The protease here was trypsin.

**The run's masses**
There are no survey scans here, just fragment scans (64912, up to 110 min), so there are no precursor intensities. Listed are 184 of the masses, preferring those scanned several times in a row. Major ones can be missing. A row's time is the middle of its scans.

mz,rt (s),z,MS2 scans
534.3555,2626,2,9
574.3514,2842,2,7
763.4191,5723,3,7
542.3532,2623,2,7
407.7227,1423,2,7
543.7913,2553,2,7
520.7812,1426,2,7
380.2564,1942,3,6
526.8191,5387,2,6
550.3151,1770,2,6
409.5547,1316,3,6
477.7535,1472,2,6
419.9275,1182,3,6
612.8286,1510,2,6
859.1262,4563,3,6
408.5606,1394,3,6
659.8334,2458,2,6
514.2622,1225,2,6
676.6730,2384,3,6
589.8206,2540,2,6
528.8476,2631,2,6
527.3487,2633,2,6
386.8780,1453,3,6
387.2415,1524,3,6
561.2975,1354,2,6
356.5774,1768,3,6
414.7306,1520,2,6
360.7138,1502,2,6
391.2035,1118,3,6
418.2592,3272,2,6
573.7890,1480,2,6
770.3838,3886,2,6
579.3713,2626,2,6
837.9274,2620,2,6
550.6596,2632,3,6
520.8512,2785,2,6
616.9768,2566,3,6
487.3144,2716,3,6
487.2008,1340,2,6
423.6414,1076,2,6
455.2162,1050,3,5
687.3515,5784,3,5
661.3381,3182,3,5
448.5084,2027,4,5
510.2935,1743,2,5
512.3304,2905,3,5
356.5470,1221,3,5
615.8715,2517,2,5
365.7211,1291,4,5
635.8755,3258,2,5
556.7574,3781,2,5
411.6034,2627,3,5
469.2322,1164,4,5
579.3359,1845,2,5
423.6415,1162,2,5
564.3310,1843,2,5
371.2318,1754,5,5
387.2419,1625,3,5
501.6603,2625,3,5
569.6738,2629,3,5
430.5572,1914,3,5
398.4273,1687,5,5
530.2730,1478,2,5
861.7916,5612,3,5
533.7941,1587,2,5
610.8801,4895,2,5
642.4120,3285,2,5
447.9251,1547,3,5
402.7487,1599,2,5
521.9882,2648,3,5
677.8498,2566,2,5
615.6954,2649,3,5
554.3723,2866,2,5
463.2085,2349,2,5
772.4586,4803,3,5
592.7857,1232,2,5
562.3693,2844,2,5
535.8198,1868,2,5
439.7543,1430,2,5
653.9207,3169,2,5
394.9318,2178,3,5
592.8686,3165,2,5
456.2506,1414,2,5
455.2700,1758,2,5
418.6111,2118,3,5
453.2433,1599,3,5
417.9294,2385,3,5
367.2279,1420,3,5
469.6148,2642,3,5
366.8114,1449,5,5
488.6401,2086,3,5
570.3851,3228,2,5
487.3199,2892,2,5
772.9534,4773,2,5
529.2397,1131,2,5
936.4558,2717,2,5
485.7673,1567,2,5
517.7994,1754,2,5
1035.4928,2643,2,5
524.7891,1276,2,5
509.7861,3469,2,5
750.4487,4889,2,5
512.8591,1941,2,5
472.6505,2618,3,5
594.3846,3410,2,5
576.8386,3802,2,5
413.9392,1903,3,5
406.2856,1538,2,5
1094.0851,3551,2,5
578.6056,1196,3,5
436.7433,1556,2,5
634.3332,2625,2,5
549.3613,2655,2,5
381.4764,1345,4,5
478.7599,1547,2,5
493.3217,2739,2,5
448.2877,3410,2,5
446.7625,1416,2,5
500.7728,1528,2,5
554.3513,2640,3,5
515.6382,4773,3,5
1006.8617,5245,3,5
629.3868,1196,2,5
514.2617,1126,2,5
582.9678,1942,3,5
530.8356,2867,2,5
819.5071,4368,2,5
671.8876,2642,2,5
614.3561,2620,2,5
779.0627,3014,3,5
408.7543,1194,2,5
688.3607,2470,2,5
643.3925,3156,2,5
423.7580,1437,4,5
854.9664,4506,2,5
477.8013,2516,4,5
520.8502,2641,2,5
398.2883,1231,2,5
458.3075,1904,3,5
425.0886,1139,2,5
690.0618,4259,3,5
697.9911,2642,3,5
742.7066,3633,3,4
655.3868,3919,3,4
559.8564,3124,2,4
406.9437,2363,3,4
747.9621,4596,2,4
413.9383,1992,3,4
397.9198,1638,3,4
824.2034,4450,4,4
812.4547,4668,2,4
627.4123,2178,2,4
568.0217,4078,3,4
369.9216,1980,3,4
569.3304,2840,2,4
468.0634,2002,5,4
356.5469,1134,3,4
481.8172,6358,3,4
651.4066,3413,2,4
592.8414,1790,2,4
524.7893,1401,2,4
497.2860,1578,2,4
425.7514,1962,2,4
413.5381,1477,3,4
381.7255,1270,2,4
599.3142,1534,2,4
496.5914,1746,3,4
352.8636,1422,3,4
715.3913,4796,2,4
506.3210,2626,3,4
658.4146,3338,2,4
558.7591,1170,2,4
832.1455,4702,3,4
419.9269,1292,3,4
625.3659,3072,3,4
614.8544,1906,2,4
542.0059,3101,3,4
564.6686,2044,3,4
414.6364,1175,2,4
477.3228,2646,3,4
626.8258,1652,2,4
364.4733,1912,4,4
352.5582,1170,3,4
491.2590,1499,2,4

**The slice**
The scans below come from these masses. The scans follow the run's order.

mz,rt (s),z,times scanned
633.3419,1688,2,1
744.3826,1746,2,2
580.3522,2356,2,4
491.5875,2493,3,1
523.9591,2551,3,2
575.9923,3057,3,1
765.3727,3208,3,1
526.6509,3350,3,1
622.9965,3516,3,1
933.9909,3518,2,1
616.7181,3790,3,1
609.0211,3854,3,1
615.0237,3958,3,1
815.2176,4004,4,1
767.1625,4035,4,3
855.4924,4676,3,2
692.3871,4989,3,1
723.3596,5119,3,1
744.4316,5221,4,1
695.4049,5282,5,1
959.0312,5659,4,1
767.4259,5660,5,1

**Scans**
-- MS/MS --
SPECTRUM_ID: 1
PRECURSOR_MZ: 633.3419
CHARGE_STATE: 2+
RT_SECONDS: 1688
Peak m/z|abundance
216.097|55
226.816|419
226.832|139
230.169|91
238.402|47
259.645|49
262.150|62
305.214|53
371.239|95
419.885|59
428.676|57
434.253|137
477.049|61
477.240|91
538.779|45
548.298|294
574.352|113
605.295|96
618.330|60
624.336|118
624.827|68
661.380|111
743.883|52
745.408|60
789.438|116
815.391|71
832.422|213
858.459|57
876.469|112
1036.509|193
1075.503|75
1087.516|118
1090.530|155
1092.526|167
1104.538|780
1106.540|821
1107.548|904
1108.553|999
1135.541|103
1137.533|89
Fragment assignments: 262.15 = y2; 477.24 = y4; 605.30 = y5; 832.42 = y7; 434.25 = b1; 548.30 = b2; 661.38 = b3; 789.44 = b4; 876.47 = b5; 815.39 = y7-NH3; 858.46 = b5-H2O; 624.34 = prec-H2O++; 624.83 = prec-NH3++; 305.21 = intact tag
Peptide candidates: {"[TMTpro]-ENLQSQSR": "99%"}

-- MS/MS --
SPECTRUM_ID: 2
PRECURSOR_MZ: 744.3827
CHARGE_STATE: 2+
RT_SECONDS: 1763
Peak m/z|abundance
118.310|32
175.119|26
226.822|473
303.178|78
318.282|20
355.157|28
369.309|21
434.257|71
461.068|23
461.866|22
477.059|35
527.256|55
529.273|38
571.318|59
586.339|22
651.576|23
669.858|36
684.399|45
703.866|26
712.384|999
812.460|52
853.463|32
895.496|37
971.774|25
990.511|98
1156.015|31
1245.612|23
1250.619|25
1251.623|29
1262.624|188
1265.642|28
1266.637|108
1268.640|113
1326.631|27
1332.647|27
Fragment assignments: 175.12 = y1; 303.18 = y2; 529.27 = y4; 434.26 = b1; 571.32 = b2; 684.40 = b3; 812.46 = b4; 990.51 = y8-CH4SO; 895.50 = b5-CH4SO; 712.38 = prec-CH4SO++
Peptide candidates: {"[TMTpro]-EHLQM[Oxidation]PEQR": "90%"}

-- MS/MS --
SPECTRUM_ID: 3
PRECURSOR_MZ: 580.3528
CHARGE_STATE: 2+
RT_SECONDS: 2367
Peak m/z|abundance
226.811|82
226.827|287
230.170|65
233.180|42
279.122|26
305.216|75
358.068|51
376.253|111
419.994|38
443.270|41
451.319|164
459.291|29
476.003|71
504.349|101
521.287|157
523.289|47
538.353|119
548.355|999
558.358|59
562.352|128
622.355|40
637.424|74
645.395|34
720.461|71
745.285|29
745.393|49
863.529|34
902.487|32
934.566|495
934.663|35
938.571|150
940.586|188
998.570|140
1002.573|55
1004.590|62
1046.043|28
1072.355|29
Fragment assignments: no assignments
Peptide candidates: no confident match

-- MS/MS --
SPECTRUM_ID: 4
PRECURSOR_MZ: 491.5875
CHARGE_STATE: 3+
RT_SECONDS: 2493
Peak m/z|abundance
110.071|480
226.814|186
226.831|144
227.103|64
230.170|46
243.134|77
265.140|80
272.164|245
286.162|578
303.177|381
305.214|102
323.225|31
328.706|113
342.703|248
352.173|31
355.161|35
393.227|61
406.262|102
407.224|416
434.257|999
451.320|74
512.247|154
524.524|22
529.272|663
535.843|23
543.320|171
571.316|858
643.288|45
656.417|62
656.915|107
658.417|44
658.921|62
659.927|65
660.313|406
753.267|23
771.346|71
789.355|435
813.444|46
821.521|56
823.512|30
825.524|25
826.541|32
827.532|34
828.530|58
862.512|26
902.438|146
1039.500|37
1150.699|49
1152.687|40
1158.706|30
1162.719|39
Relative to scan 2, the neutral mass is about 15.01 Da lighter. The peaks in common include that scan's b1, b2, y2 and y4.
Fragment assignments: 303.18 = y2; 529.27 = y4; 265.14 = y4++; 660.31 = y5; 789.36 = y6; 902.44 = y7; 1039.50 = y8; 434.26 = b1; 571.32 = b2; 286.16 = b2++; 342.70 = b3++; 813.44 = b4; 407.22 = b4++; 512.25 = y4-NH3; 643.29 = y5-NH3; 771.35 = y6-H2O; 406.26 = a1; 543.32 = a2; 227.10 = int. PE; 243.13 = int. LQ[Deamidated]; 355.16 = int. PEQ; 110.07 = imm H; 305.21 = intact tag
Peptide candidates: {"[TMTpro]-EHLQ[Deamidated]MPEQR": "99%"}

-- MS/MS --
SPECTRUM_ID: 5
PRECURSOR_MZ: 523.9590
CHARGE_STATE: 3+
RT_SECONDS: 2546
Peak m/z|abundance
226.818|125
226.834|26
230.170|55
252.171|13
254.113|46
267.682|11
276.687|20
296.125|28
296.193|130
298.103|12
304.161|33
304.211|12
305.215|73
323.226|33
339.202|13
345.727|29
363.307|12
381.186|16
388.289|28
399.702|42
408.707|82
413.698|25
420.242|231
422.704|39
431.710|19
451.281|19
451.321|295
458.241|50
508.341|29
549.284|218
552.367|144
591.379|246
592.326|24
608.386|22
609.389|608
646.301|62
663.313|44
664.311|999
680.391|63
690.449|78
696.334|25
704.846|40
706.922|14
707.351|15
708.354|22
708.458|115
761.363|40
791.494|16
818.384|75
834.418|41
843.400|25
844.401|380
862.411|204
Fragment assignments: 451.32 = y1; 552.37 = y2; 276.69 = y2++; 609.39 = y3; 708.46 = y4; 420.24 = b1; 549.28 = b2; 664.31 = b3; 761.36 = b4; 862.41 = b5; 267.68 = y2-H2O++; 591.38 = y3-H2O; 296.19 = y3-H2O++; 690.45 = y4-H2O; 345.73 = y4-H2O++; 791.49 = y5-H2O; 646.30 = b3-H2O; 844.40 = b5-H2O; 834.42 = a5; 305.22 = intact tag
Peptide candidates: {"[TMTpro]-N[Deamidated]EDPTVGTK[TMTpro]": "99%"}

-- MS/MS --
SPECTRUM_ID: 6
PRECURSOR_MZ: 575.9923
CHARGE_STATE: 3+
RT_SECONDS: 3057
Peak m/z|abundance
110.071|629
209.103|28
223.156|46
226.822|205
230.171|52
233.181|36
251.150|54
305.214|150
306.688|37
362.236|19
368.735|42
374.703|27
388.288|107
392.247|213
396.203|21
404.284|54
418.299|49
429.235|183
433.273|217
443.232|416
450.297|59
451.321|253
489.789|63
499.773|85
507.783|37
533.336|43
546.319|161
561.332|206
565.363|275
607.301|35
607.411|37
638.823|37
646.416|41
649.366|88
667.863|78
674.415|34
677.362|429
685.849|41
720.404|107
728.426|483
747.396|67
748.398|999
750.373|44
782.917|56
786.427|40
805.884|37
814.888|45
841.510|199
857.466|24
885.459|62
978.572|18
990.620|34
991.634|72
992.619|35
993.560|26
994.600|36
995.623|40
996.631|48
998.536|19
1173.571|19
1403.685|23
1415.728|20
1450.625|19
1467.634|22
Fragment assignments: 451.32 = y1; 565.36 = y2; 728.43 = y3; 841.51 = y4; 978.57 = y5; 489.79 = y5++; 667.86 = y9++; 392.25 = b1; 546.32 = b3; 677.36 = b4; 748.40 = b5; 885.46 = b6; 443.23 = b6++; 998.54 = b7; 499.77 = b7++; 649.37 = a4; 720.40 = a5; 857.47 = a6; 209.10 = int. AH; 223.16 = int. HL-CO; 251.15 = int. HL; 607.30 = int. PGMAHL; 110.07 = imm H; 305.21 = intact tag
Peptide candidates: {"[TMTpro]-SPGMAHLYNK[TMTpro]": "99%"}

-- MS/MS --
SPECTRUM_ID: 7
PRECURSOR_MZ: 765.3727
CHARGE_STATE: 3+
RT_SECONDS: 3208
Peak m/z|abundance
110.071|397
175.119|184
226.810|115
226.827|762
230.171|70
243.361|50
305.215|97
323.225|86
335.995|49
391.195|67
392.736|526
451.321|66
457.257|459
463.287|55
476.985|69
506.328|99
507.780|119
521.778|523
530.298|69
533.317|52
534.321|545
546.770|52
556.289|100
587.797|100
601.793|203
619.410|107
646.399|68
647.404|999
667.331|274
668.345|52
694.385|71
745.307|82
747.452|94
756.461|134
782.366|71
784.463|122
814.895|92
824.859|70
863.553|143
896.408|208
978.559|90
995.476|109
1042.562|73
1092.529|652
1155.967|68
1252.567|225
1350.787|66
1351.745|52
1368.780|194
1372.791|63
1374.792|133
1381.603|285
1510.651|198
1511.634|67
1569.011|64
Fragment assignments: 175.12 = y1; 391.20 = y3; 782.37 = y6; 896.41 = y7; 995.48 = y8; 1092.53 = y9; 546.77 = y9++; 1252.57 = y10; 1381.60 = y11; 1510.65 = y12; 463.29 = b2; 534.32 = b3; 647.40 = b4; 784.46 = b5; 392.74 = b5++; 457.26 = b6++; 521.78 = b7++; 601.79 = b8++; 506.33 = a3; 619.41 = a4; 110.07 = imm H; 305.22 = intact tag
Peptide candidates: {"[TMTpro]-TGAIHEEC[Carbamidomethyl]PVNDYITDR": "99%"}

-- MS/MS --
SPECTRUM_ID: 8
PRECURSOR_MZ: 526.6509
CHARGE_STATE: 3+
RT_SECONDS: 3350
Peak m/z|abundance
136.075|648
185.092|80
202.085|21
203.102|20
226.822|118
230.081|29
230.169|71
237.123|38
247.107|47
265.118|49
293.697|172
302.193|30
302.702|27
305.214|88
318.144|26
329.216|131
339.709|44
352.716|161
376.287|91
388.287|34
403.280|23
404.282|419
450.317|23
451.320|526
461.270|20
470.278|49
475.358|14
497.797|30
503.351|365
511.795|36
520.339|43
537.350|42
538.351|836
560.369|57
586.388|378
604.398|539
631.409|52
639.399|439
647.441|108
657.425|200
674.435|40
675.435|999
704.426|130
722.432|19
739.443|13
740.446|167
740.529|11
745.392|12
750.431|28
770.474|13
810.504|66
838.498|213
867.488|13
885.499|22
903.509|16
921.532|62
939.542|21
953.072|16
Fragment assignments: 451.32 = y1; 538.35 = y2; 639.40 = y3; 740.45 = y4; 903.51 = y5; 404.28 = b1; 503.35 = b2; 604.40 = b3; 675.44 = b4; 838.50 = b5; 939.54 = b6; 520.34 = y2-H2O; 722.43 = y4-H2O; 885.50 = y5-H2O; 586.39 = b3-H2O; 657.43 = b4-H2O; 921.53 = b6-H2O; 376.29 = a1; 475.36 = a2; 647.44 = a4; 810.50 = a5; 185.09 = int. TT-H2O; 203.10 = int. TT; 237.12 = int. YT-CO; 247.11 = int. YT-H2O; 265.12 = int. YT; 136.08 = imm Y; 305.21 = intact tag
Peptide candidates: {"[TMTpro]-VVTAYTTSK[TMTpro]": "99%"}

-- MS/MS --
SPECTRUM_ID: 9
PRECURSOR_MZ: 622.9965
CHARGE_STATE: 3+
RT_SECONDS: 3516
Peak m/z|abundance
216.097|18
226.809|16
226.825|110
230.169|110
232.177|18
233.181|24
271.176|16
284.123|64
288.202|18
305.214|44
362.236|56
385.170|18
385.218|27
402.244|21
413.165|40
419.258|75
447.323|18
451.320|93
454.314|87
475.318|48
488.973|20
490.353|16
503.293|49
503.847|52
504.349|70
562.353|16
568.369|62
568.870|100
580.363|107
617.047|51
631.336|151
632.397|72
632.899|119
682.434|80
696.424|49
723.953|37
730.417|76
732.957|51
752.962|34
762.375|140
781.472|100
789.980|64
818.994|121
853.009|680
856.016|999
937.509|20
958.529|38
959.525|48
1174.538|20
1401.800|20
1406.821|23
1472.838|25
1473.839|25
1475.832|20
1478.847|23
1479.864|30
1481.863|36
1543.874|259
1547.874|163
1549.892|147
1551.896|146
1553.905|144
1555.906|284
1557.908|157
Fragment assignments: 451.32 = y1; 580.36 = y2; 937.51 = y5; 419.26 = b1; 631.34 = b3; 762.38 = b4; 1174.54 = b8; 562.35 = y2-H2O; 305.21 = intact tag
Peptide candidates: {"[TMTpro]-NPDMPADELEK[TMTpro]": "90%"}

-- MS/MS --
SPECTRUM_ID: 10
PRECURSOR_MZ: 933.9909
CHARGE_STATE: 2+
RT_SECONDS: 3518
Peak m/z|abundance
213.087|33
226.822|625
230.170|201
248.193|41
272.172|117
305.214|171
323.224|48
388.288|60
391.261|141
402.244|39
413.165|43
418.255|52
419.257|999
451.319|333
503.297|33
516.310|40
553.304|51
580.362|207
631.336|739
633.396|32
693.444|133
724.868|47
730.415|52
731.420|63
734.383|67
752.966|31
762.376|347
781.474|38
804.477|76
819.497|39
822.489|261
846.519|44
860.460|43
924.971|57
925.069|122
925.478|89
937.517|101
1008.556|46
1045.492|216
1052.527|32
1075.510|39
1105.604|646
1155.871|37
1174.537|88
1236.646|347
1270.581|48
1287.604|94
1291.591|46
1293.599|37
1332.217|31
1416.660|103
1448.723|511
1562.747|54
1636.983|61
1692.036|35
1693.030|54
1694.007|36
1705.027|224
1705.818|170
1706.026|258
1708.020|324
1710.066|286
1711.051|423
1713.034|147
The same neutral mass as scan 9, in a different charge state and at about the same time. Recurring here: scan 9's b1, b3, b4, b8, y1, y2 and y5.
Fragment assignments: 451.32 = y1; 580.36 = y2; 693.44 = y3; 822.49 = y4; 937.52 = y5; 1008.56 = y6; 1105.60 = y7; 553.30 = y7++; 1236.65 = y8; 1448.72 = y10; 724.87 = y10++; 419.26 = b1; 516.31 = b2; 631.34 = b3; 762.38 = b4; 1045.49 = b7; 1174.54 = b8; 1416.66 = b10; 804.48 = y4-H2O; 391.26 = a1; 734.38 = a4; 925.48 = prec-NH3++; 213.09 = int. PD; 413.17 = int. PADE; 305.21 = intact tag
Peptide candidates: {"[TMTpro]-NPDMPADELEK[TMTpro]": "99%"}

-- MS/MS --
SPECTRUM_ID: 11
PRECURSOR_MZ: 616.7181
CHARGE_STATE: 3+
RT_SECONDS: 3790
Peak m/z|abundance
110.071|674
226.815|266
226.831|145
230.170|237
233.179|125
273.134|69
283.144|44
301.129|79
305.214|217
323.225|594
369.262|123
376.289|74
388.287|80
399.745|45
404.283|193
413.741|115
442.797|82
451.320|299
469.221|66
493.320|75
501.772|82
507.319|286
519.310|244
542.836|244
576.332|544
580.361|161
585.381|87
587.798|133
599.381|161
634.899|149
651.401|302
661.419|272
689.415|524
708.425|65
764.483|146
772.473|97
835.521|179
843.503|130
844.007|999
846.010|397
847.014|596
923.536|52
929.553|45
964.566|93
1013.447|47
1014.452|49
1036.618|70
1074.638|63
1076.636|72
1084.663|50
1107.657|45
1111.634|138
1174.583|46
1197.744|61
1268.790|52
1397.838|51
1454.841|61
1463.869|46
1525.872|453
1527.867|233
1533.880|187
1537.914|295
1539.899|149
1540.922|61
Fragment assignments: 451.32 = y1; 580.36 = y2; 651.40 = y3; 764.48 = y4; 835.52 = y5; 964.57 = y6; 1111.63 = y7; 369.26 = b1++; 442.80 = b2++; 507.32 = b3++; 1084.66 = b4; 542.84 = b4++; 1197.74 = b5; 599.38 = b5++; 1268.79 = b6; 634.90 = b6++; 1397.84 = b7; 305.21 = intact tag
Peptide candidates: {"[TMTpro]-K[TMTpro]FEALAEK[TMTpro]": "99%"}

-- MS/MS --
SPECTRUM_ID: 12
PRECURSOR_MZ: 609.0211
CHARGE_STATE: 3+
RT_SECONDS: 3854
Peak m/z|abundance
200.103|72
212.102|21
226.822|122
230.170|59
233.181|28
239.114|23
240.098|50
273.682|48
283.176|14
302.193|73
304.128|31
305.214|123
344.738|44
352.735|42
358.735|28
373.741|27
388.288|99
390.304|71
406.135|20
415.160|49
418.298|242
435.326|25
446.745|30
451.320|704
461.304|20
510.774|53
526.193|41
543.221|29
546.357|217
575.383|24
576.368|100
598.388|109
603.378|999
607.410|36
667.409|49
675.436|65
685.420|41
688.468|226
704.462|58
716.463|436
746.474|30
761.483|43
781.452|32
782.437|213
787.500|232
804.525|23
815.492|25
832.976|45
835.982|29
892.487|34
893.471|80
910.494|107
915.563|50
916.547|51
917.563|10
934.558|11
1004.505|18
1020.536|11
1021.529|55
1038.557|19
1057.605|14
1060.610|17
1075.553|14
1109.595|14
Fragment assignments: 451.32 = y1; 598.39 = y2; 685.42 = y3; 782.44 = y4; 910.49 = y5; 1038.56 = y6; 1109.60 = y7; 418.30 = b1; 546.36 = b2; 603.38 = b3; 716.46 = b4; 787.50 = b5; 915.56 = b6; 667.41 = y3-H2O; 892.49 = y5-H2O; 893.47 = y5-NH3; 446.75 = y5-H2O++; 1020.54 = y6-H2O; 1021.53 = y6-NH3; 510.77 = y6-H2O++; 390.30 = a1; 575.38 = a3; 688.47 = a4; 200.10 = int. AQ; 305.21 = intact tag
Peptide candidates: {"[TMTpro]-LQGIAQQN[Ammonia-loss]SFK[TMTpro]": "50%", "[TMTpro]-LQGIAQQ[Ammonia-loss]NSFK[TMTpro]": "25%"}
The doubt is over which residue is modified.

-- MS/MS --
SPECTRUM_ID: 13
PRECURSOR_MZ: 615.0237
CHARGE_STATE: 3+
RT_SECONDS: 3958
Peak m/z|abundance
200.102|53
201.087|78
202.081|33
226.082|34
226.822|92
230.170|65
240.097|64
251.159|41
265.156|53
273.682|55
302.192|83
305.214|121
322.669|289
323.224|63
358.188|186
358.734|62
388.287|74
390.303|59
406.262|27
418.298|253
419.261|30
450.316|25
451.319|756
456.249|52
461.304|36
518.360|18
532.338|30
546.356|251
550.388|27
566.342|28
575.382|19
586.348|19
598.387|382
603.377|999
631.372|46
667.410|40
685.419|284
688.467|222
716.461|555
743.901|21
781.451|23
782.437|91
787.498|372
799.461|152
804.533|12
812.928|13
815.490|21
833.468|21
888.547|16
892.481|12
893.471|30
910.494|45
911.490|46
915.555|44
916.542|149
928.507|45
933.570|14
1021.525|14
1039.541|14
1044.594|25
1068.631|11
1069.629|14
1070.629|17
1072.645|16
Fragment assignments: 451.32 = y1; 598.39 = y2; 685.42 = y3; 799.46 = y4; 928.51 = y5; 418.30 = b1; 546.36 = b2; 603.38 = b3; 716.46 = b4; 787.50 = b5; 915.56 = b6; 1044.59 = b7; 667.41 = y3-H2O; 781.45 = y4-H2O; 782.44 = y4-NH3; 910.49 = y5-H2O; 1039.54 = y6-NH3; 586.35 = b3-NH3; 390.30 = a1; 518.36 = a2; 575.38 = a3; 688.47 = a4; 200.10 = int. AQ; 202.08 = int. NS; 305.21 = intact tag; 911.49 = y5-H2O M+1
Peptide candidates: {"[TMTpro]-LQGIAQQ[Deamidated]NSFK[TMTpro]": "95%"}

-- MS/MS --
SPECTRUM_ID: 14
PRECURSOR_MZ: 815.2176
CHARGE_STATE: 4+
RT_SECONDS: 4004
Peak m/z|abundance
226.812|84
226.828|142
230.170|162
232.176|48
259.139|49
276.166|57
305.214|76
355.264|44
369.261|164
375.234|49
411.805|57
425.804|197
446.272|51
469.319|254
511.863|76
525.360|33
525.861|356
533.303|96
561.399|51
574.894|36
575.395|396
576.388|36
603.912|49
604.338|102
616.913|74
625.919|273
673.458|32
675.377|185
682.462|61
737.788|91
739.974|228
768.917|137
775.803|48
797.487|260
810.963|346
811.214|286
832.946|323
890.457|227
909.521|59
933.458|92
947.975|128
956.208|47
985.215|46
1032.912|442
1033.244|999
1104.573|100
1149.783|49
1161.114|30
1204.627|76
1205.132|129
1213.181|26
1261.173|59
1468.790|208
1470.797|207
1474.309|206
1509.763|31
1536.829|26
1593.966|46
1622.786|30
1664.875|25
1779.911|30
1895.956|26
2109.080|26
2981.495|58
Fragment assignments: 276.17 = y2; 375.23 = y3; 446.27 = y4; 533.30 = y5; 604.34 = y6; 675.38 = y7; 933.46 = y9; 1536.83 = y12; 768.92 = y12++; 1664.88 = y13; 832.95 = y13++; 1779.91 = y14; 890.46 = y14++; 947.98 = y15++; 2109.08 = y17; 1104.57 = y18++; 1161.11 = y19++; 1204.63 = y20++; 1261.17 = y21++; 369.26 = b1++; 425.80 = b2++; 469.32 = b3++; 525.86 = b4++; 1149.78 = b5; 575.40 = b5++; 625.92 = b6++; 682.46 = b7++; 739.97 = b8++; 1593.97 = b9; 797.49 = b9++; 737.79 = b12+++; 775.80 = b13+++; 259.14 = y2-NH3; 616.91 = b6-H2O++; 673.46 = b7-H2O++; 810.96 = prec-NH3++++; 305.21 = intact tag; 811.21 = prec-NH3++++ M+1; 1205.13 = y20++ M+1
Peptide candidates: {"[TMTpro]-K[TMTpro]ISLVTLDDQGK[TMTpro]NEEAASAVTR": "99%"}

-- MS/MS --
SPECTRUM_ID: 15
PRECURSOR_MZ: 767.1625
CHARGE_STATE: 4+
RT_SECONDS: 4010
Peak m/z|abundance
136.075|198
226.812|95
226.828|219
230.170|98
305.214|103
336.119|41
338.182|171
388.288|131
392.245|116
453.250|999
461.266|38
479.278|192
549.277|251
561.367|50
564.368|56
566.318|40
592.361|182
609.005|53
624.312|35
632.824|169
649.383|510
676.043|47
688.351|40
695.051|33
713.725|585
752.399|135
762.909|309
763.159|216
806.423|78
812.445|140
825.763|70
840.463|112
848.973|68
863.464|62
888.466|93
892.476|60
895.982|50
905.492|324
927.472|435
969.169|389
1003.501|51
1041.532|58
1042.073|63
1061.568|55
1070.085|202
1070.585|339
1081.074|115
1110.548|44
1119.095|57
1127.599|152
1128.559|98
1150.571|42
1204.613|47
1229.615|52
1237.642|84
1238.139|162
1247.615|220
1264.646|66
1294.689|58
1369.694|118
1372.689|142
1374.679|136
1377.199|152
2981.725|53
Fragment assignments: 338.18 = y2; 549.28 = y4; 905.49 = y7; 453.25 = y7++; 1264.65 = y10; 632.82 = y10++; 848.97 = y11++; 566.32 = y11+++; 609.01 = y12+++; 1070.09 = y16++; 713.73 = y16+++; 1127.60 = y17++; 806.42 = y18+++; 1237.64 = y19++; 392.25 = b1; 479.28 = b2; 592.36 = b3; 649.38 = b4; 812.45 = b5; 927.47 = b6; 1369.69 = b11; 1081.07 = b15++; 688.35 = y5-NH3; 888.47 = y7-NH3; 1003.50 = y8-NH3; 1150.57 = y9-NH3; 1247.62 = y10-NH3; 624.31 = y10-NH3++; 840.46 = y11-NH3++; 1061.57 = y16-NH3++; 461.27 = b2-H2O; 1110.55 = b9-H2O; 564.37 = a3; 762.91 = prec-NH3++++; 336.12 = int. GYN[Deamidated]; 561.37 = int. QK[TMTpro]; 136.08 = imm Y; 305.21 = intact tag; 763.16 = prec-NH3++++ M+1; 1070.59 = y16++ M+1; 1238.14 = y19++ M+1
Peptide candidates: {"[TMTpro]-SSLGYN[Deamidated]GGSLQK[TMTpro]PFDSIRPNYR": "98%"}

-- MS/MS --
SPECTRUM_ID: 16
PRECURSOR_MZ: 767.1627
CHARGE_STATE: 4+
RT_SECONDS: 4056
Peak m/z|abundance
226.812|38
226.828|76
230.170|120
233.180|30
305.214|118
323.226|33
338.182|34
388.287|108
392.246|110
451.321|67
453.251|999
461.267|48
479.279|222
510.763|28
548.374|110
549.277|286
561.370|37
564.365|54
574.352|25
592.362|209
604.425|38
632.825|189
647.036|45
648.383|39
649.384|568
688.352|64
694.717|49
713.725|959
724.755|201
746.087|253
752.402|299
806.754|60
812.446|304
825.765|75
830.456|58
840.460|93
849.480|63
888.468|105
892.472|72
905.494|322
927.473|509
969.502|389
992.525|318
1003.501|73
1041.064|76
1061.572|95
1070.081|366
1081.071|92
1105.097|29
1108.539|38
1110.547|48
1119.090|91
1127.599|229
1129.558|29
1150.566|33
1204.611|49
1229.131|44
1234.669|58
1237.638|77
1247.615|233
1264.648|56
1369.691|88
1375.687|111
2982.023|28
The same precursor as scan 15. Recurring here: scan 15's y7, y7++, y10, y10++, y16++, y16+++, y17++ and y19++.
Fragment assignments: 338.18 = y2; 549.28 = y4; 905.49 = y7; 453.25 = y7++; 510.76 = y8++; 1264.65 = y10; 632.83 = y10++; 694.72 = y15+++; 1070.08 = y16++; 713.73 = y16+++; 1127.60 = y17++; 1237.64 = y19++; 392.25 = b1; 479.28 = b2; 592.36 = b3; 649.38 = b4; 812.45 = b5; 927.47 = b6; 1369.69 = b11; 1081.07 = b15++; 688.35 = y5-NH3; 888.47 = y7-NH3; 1003.50 = y8-NH3; 1150.57 = y9-NH3; 1247.62 = y10-NH3; 840.46 = y11-NH3++; 1061.57 = y16-NH3++; 1119.09 = y17-NH3++; 1229.13 = y19-NH3++; 461.27 = b2-H2O; 574.35 = b3-H2O; 1110.55 = b9-H2O; 564.37 = a3; 561.37 = int. QK[TMTpro]; 305.21 = intact tag
Peptide candidates: {"[TMTpro]-SSLGYN[Deamidated]GGSLQK[TMTpro]PFDSIRPNYR": "99%"}

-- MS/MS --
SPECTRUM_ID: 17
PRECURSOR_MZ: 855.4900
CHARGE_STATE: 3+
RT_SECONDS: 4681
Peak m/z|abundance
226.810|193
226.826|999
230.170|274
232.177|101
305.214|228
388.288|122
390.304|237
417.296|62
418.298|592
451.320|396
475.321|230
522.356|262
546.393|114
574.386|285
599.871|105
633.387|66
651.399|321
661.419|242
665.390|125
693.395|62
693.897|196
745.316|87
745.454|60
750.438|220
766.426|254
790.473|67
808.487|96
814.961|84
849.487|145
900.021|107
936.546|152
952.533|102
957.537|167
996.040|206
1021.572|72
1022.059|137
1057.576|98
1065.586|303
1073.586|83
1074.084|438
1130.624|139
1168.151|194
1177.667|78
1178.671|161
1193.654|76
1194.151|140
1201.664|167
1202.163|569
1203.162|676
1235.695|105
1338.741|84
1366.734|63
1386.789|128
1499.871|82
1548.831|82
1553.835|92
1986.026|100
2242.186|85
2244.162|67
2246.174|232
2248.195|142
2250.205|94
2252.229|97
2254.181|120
Fragment assignments: 451.32 = y1; 522.36 = y2; 651.40 = y3; 766.43 = y4; 599.87 = y5++; 665.39 = y6++; 1386.79 = y7; 693.90 = y7++; 1499.87 = y8; 750.44 = y8++; 814.96 = y9++; 952.53 = y11++; 996.04 = y12++; 1074.08 = y14++; 418.30 = b1; 475.32 = b2; 574.39 = b3; 661.42 = b4; 808.49 = b5; 936.55 = b6; 1065.59 = b7; 1178.67 = b8; 1235.70 = b9; 1366.73 = b10; 900.02 = b11++; 957.54 = b12++; 1022.06 = b13++; 1057.58 = b14++; 633.39 = y3-H2O; 790.47 = b5-H2O; 390.30 = a1; 546.39 = a3; 1338.74 = a10; 849.49 = prec-H2O+++; 305.21 = intact tag
Peptide candidates: {"[TMTpro]-IGVSFQELGMK[TMTpro]DEAK[TMTpro]": "99%"}

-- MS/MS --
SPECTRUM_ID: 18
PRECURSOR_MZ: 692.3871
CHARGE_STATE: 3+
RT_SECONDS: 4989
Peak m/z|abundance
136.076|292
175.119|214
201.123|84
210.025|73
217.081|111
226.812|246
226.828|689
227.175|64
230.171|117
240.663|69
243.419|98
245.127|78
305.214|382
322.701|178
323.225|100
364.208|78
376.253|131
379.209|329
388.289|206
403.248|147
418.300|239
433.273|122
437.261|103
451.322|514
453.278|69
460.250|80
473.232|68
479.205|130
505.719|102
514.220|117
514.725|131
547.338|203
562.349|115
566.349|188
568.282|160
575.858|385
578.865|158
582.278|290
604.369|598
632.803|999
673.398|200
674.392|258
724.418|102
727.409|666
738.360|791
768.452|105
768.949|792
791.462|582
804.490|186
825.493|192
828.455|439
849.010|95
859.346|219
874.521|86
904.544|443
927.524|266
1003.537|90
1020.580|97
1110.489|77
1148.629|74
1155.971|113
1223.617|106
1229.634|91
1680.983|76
Fragment assignments: 175.12 = y1; 460.25 = y4; 727.41 = y7; 364.21 = y7++; 828.46 = y8; 927.52 = y9; 418.30 = b1; 604.37 = b2; 804.49 = b4; 1020.58 = b6; 1148.63 = b7; 673.40 = b3-H2O; 305.21 = intact tag
Peptide candidates: {"[TMTpro]-LWSLSEQVTPAVGVER": "98%"}

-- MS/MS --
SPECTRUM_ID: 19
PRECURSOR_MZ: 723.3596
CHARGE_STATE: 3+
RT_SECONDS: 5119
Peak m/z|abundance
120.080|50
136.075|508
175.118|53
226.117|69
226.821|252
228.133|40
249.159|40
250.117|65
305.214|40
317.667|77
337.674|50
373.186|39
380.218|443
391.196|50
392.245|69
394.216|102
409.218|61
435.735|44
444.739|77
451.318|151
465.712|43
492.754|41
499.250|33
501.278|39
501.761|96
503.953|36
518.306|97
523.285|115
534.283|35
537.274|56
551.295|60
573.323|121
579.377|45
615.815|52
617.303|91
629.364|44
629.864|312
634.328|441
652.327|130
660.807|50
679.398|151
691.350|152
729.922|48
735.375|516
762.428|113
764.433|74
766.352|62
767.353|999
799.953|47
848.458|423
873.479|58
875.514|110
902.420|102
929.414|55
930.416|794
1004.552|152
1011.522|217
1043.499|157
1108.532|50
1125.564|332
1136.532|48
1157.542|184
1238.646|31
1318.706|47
Fragment assignments: 175.12 = y1; 409.22 = y3; 537.27 = y4; 634.33 = y5; 317.67 = y5++; 735.38 = y6; 848.46 = y7; 1011.52 = y8; 1125.56 = y9; 1238.65 = y10; 392.25 = b1; 523.29 = b2; 652.33 = b3; 767.35 = b4; 930.42 = b5; 1043.50 = b6; 1157.54 = b7; 617.30 = y5-NH3; 1108.53 = y9-NH3; 902.42 = a5; 226.12 = int. PQ; 228.13 = int. IN; 373.19 = int. PQF; 391.20 = int. YIN; 120.08 = imm F; 136.08 = imm Y; 305.21 = intact tag
Peptide candidates: {"[TMTpro]-SMEDYINYITPQFSR": "99%"}

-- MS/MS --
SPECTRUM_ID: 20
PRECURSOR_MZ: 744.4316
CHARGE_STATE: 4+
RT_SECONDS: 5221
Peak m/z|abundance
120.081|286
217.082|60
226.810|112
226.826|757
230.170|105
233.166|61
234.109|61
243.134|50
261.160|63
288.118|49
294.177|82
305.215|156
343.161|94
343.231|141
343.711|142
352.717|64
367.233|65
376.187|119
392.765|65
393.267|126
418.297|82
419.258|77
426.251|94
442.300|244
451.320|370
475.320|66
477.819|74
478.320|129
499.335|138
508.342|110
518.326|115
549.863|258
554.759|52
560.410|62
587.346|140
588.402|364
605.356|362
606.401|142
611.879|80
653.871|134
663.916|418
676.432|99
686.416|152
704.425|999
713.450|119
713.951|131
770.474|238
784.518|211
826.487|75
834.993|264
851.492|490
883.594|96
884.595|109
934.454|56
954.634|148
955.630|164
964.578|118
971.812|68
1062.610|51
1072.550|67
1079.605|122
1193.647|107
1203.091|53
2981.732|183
Fragment assignments: 451.32 = y1; 499.34 = y3++; 549.86 = y4++; 606.40 = y5++; 663.92 = y6++; 713.45 = y7++; 770.47 = y8++; 834.99 = y9++; 1062.61 = y13++; 419.26 = b1; 518.33 = b2; 605.36 = b3; 704.43 = b4; 851.49 = b5; 964.58 = b6; 1079.61 = b7; 1193.65 = b8; 587.35 = b3-H2O; 686.42 = b4-H2O; 676.43 = a4; 233.17 = int. FL-CO; 243.13 = int. LE; 261.16 = int. FL; 343.16 = int. LDN; 376.19 = int. FLD; 120.08 = imm F; 305.22 = intact tag; 713.95 = y7++ M+1
Peptide candidates: {"[TMTpro]-NVSVFLDNLENVDLTNK[TMTpro]K[TMTpro]": "99%"}

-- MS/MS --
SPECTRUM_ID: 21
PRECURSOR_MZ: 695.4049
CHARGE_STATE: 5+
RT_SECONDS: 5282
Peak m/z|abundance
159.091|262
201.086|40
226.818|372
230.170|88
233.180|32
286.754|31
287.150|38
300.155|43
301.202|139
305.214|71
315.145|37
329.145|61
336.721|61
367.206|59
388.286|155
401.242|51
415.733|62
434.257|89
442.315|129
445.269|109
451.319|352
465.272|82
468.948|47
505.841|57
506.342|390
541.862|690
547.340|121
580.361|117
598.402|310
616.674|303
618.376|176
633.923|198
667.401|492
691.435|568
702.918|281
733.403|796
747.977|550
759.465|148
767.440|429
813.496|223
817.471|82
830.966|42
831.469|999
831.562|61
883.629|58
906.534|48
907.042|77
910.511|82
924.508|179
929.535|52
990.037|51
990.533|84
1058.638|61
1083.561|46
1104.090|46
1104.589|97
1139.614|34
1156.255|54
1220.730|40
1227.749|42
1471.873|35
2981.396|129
Fragment assignments: 451.32 = y1; 883.63 = y2; 442.32 = y2++; 506.34 = y3++; 541.86 = y4++; 598.40 = y5++; 633.92 = y6++; 691.44 = y7++; 747.98 = y8++; 813.50 = y9++; 906.53 = y10++; 434.26 = b1; 547.34 = b2; 618.38 = b3; 733.40 = b4; 667.40 = b7++; 702.92 = b8++; 767.44 = b9++; 831.47 = b10++; 924.51 = b11++; 990.04 = b12++; 1104.09 = b14++; 1139.61 = b15++; 201.09 = int. AE; 287.15 = int. QW-CO; 300.16 = int. IAD; 315.15 = int. QW; 329.15 = int. AEQ; 929.54 = int. PAK[TMTpro]AEQ; 159.09 = imm W; 305.21 = intact tag; 907.04 = y10++ M+1; 990.53 = b12++ M+1; 1104.59 = b14++ M+1
Peptide candidates: {"[TMTpro]-EIADPAK[TMTpro]AEQWMLDALAQK[TMTpro]K[TMTpro]": "65%", "[TMTpro]-EIADPAK[TMTpro]AEQWMIDALAQK[TMTpro]K[TMTpro]": "35%"}
The sequence fits with Ile and with Leu.

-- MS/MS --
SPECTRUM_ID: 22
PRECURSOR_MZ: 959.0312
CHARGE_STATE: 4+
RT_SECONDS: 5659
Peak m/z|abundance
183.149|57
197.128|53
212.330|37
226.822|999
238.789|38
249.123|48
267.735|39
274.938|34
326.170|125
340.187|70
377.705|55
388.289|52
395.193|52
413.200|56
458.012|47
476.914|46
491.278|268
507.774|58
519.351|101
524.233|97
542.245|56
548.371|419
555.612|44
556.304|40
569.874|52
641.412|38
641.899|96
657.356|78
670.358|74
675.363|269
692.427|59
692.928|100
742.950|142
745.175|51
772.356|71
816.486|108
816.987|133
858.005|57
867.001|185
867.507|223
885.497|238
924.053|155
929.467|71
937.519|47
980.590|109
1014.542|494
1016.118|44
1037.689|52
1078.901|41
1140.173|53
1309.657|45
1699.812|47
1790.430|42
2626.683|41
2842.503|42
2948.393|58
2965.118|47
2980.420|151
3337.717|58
Fragment assignments: 548.37 = y2; 1037.69 = y4; 519.35 = y4++; 569.87 = y5++; 641.90 = y7++; 692.43 = y8++; 742.95 = y9++; 816.49 = y10++; 867.00 = y11++; 491.28 = b2; 675.36 = b4; 885.50 = b6; 1014.54 = b7; 858.01 = y11-H2O++; 657.36 = b4-H2O; 197.13 = int. PV; 249.12 = int. FT; 326.17 = int. EPV; 340.19 = int. PIE; 413.20 = int. PVES; 542.25 = int. PVESE; 816.99 = y10++ M+1; 867.51 = y11++ M+1
Peptide candidates: {"[TMTpro]-ADPSPIEPVESEFTALITFTTGSTGK[TMTpro]PK[TMTpro]": "90%"}

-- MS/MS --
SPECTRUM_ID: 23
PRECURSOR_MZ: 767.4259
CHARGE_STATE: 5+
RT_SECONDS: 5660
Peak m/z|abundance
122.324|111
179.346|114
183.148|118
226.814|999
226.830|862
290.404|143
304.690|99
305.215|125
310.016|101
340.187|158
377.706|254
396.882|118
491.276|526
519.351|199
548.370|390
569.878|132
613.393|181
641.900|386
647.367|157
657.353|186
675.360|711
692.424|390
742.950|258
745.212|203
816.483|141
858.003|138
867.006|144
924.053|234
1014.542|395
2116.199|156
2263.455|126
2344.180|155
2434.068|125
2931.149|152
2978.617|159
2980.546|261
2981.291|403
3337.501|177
Same neutral mass as scan 22, in a different charge state and at about the same time. The peaks in common include scan 22's y2, y4++, y5++, y7++, y8++, y9++, y10++ and y11++.
Fragment assignments: 548.37 = y2; 519.35 = y4++; 569.88 = y5++; 613.39 = y6++; 641.90 = y7++; 692.42 = y8++; 742.95 = y9++; 816.48 = y10++; 867.01 = y11++; 491.28 = b2; 675.36 = b4; 1014.54 = b7; 858.00 = y11-H2O++; 657.35 = b4-H2O; 647.37 = a4; 340.19 = int. PIE; 305.22 = intact tag
Peptide candidates: {"[TMTpro]-ADPSPIEPVESEFTALITFTTGSTGK[TMTpro]PK[TMTpro]": "90%"}

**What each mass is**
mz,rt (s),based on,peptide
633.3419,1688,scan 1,[TMTpro]-ENLQSQSR
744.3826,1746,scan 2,[TMTpro]-EHLQM[Oxidation]PEQR
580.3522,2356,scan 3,unknown
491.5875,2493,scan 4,[TMTpro]-EHLQ[Deamidated]MPEQR
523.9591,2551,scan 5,[TMTpro]-N[Deamidated]EDPTVGTK[TMTpro]
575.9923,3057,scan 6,[TMTpro]-SPGMAHLYNK[TMTpro]
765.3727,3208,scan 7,[TMTpro]-TGAIHEEC[Carbamidomethyl]PVNDYITDR
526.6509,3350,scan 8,[TMTpro]-VVTAYTTSK[TMTpro]
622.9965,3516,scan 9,[TMTpro]-NPDMPADELEK[TMTpro]
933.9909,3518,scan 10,[TMTpro]-NPDMPADELEK[TMTpro]
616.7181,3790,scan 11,[TMTpro]-K[TMTpro]FEALAEK[TMTpro]
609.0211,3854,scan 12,[TMTpro]-LQGIAQQN[Ammonia-loss]SFK[TMTpro] (only a guess)
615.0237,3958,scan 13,[TMTpro]-LQGIAQQ[Deamidated]NSFK[TMTpro]
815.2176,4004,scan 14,[TMTpro]-K[TMTpro]ISLVTLDDQGK[TMTpro]NEEAASAVTR
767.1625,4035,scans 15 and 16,[TMTpro]-SSLGYN[Deamidated]GGSLQK[TMTpro]PFDSIRPNYR
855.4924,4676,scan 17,[TMTpro]-IGVSFQELGMK[TMTpro]DEAK[TMTpro]
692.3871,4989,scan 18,[TMTpro]-LWSLSEQVTPAVGVER
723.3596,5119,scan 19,[TMTpro]-SMEDYINYITPQFSR
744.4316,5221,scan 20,[TMTpro]-NVSVFLDNLENVDLTNK[TMTpro]K[TMTpro]
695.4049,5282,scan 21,[TMTpro]-EIADPAK[TMTpro]AEQWMLDALAQK[TMTpro]K[TMTpro] (I or L uncertain)
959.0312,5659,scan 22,[TMTpro]-ADPSPIEPVESEFTALITFTTGSTGK[TMTpro]PK[TMTpro]
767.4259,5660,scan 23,[TMTpro]-ADPSPIEPVESEFTALITFTTGSTGK[TMTpro]PK[TMTpro]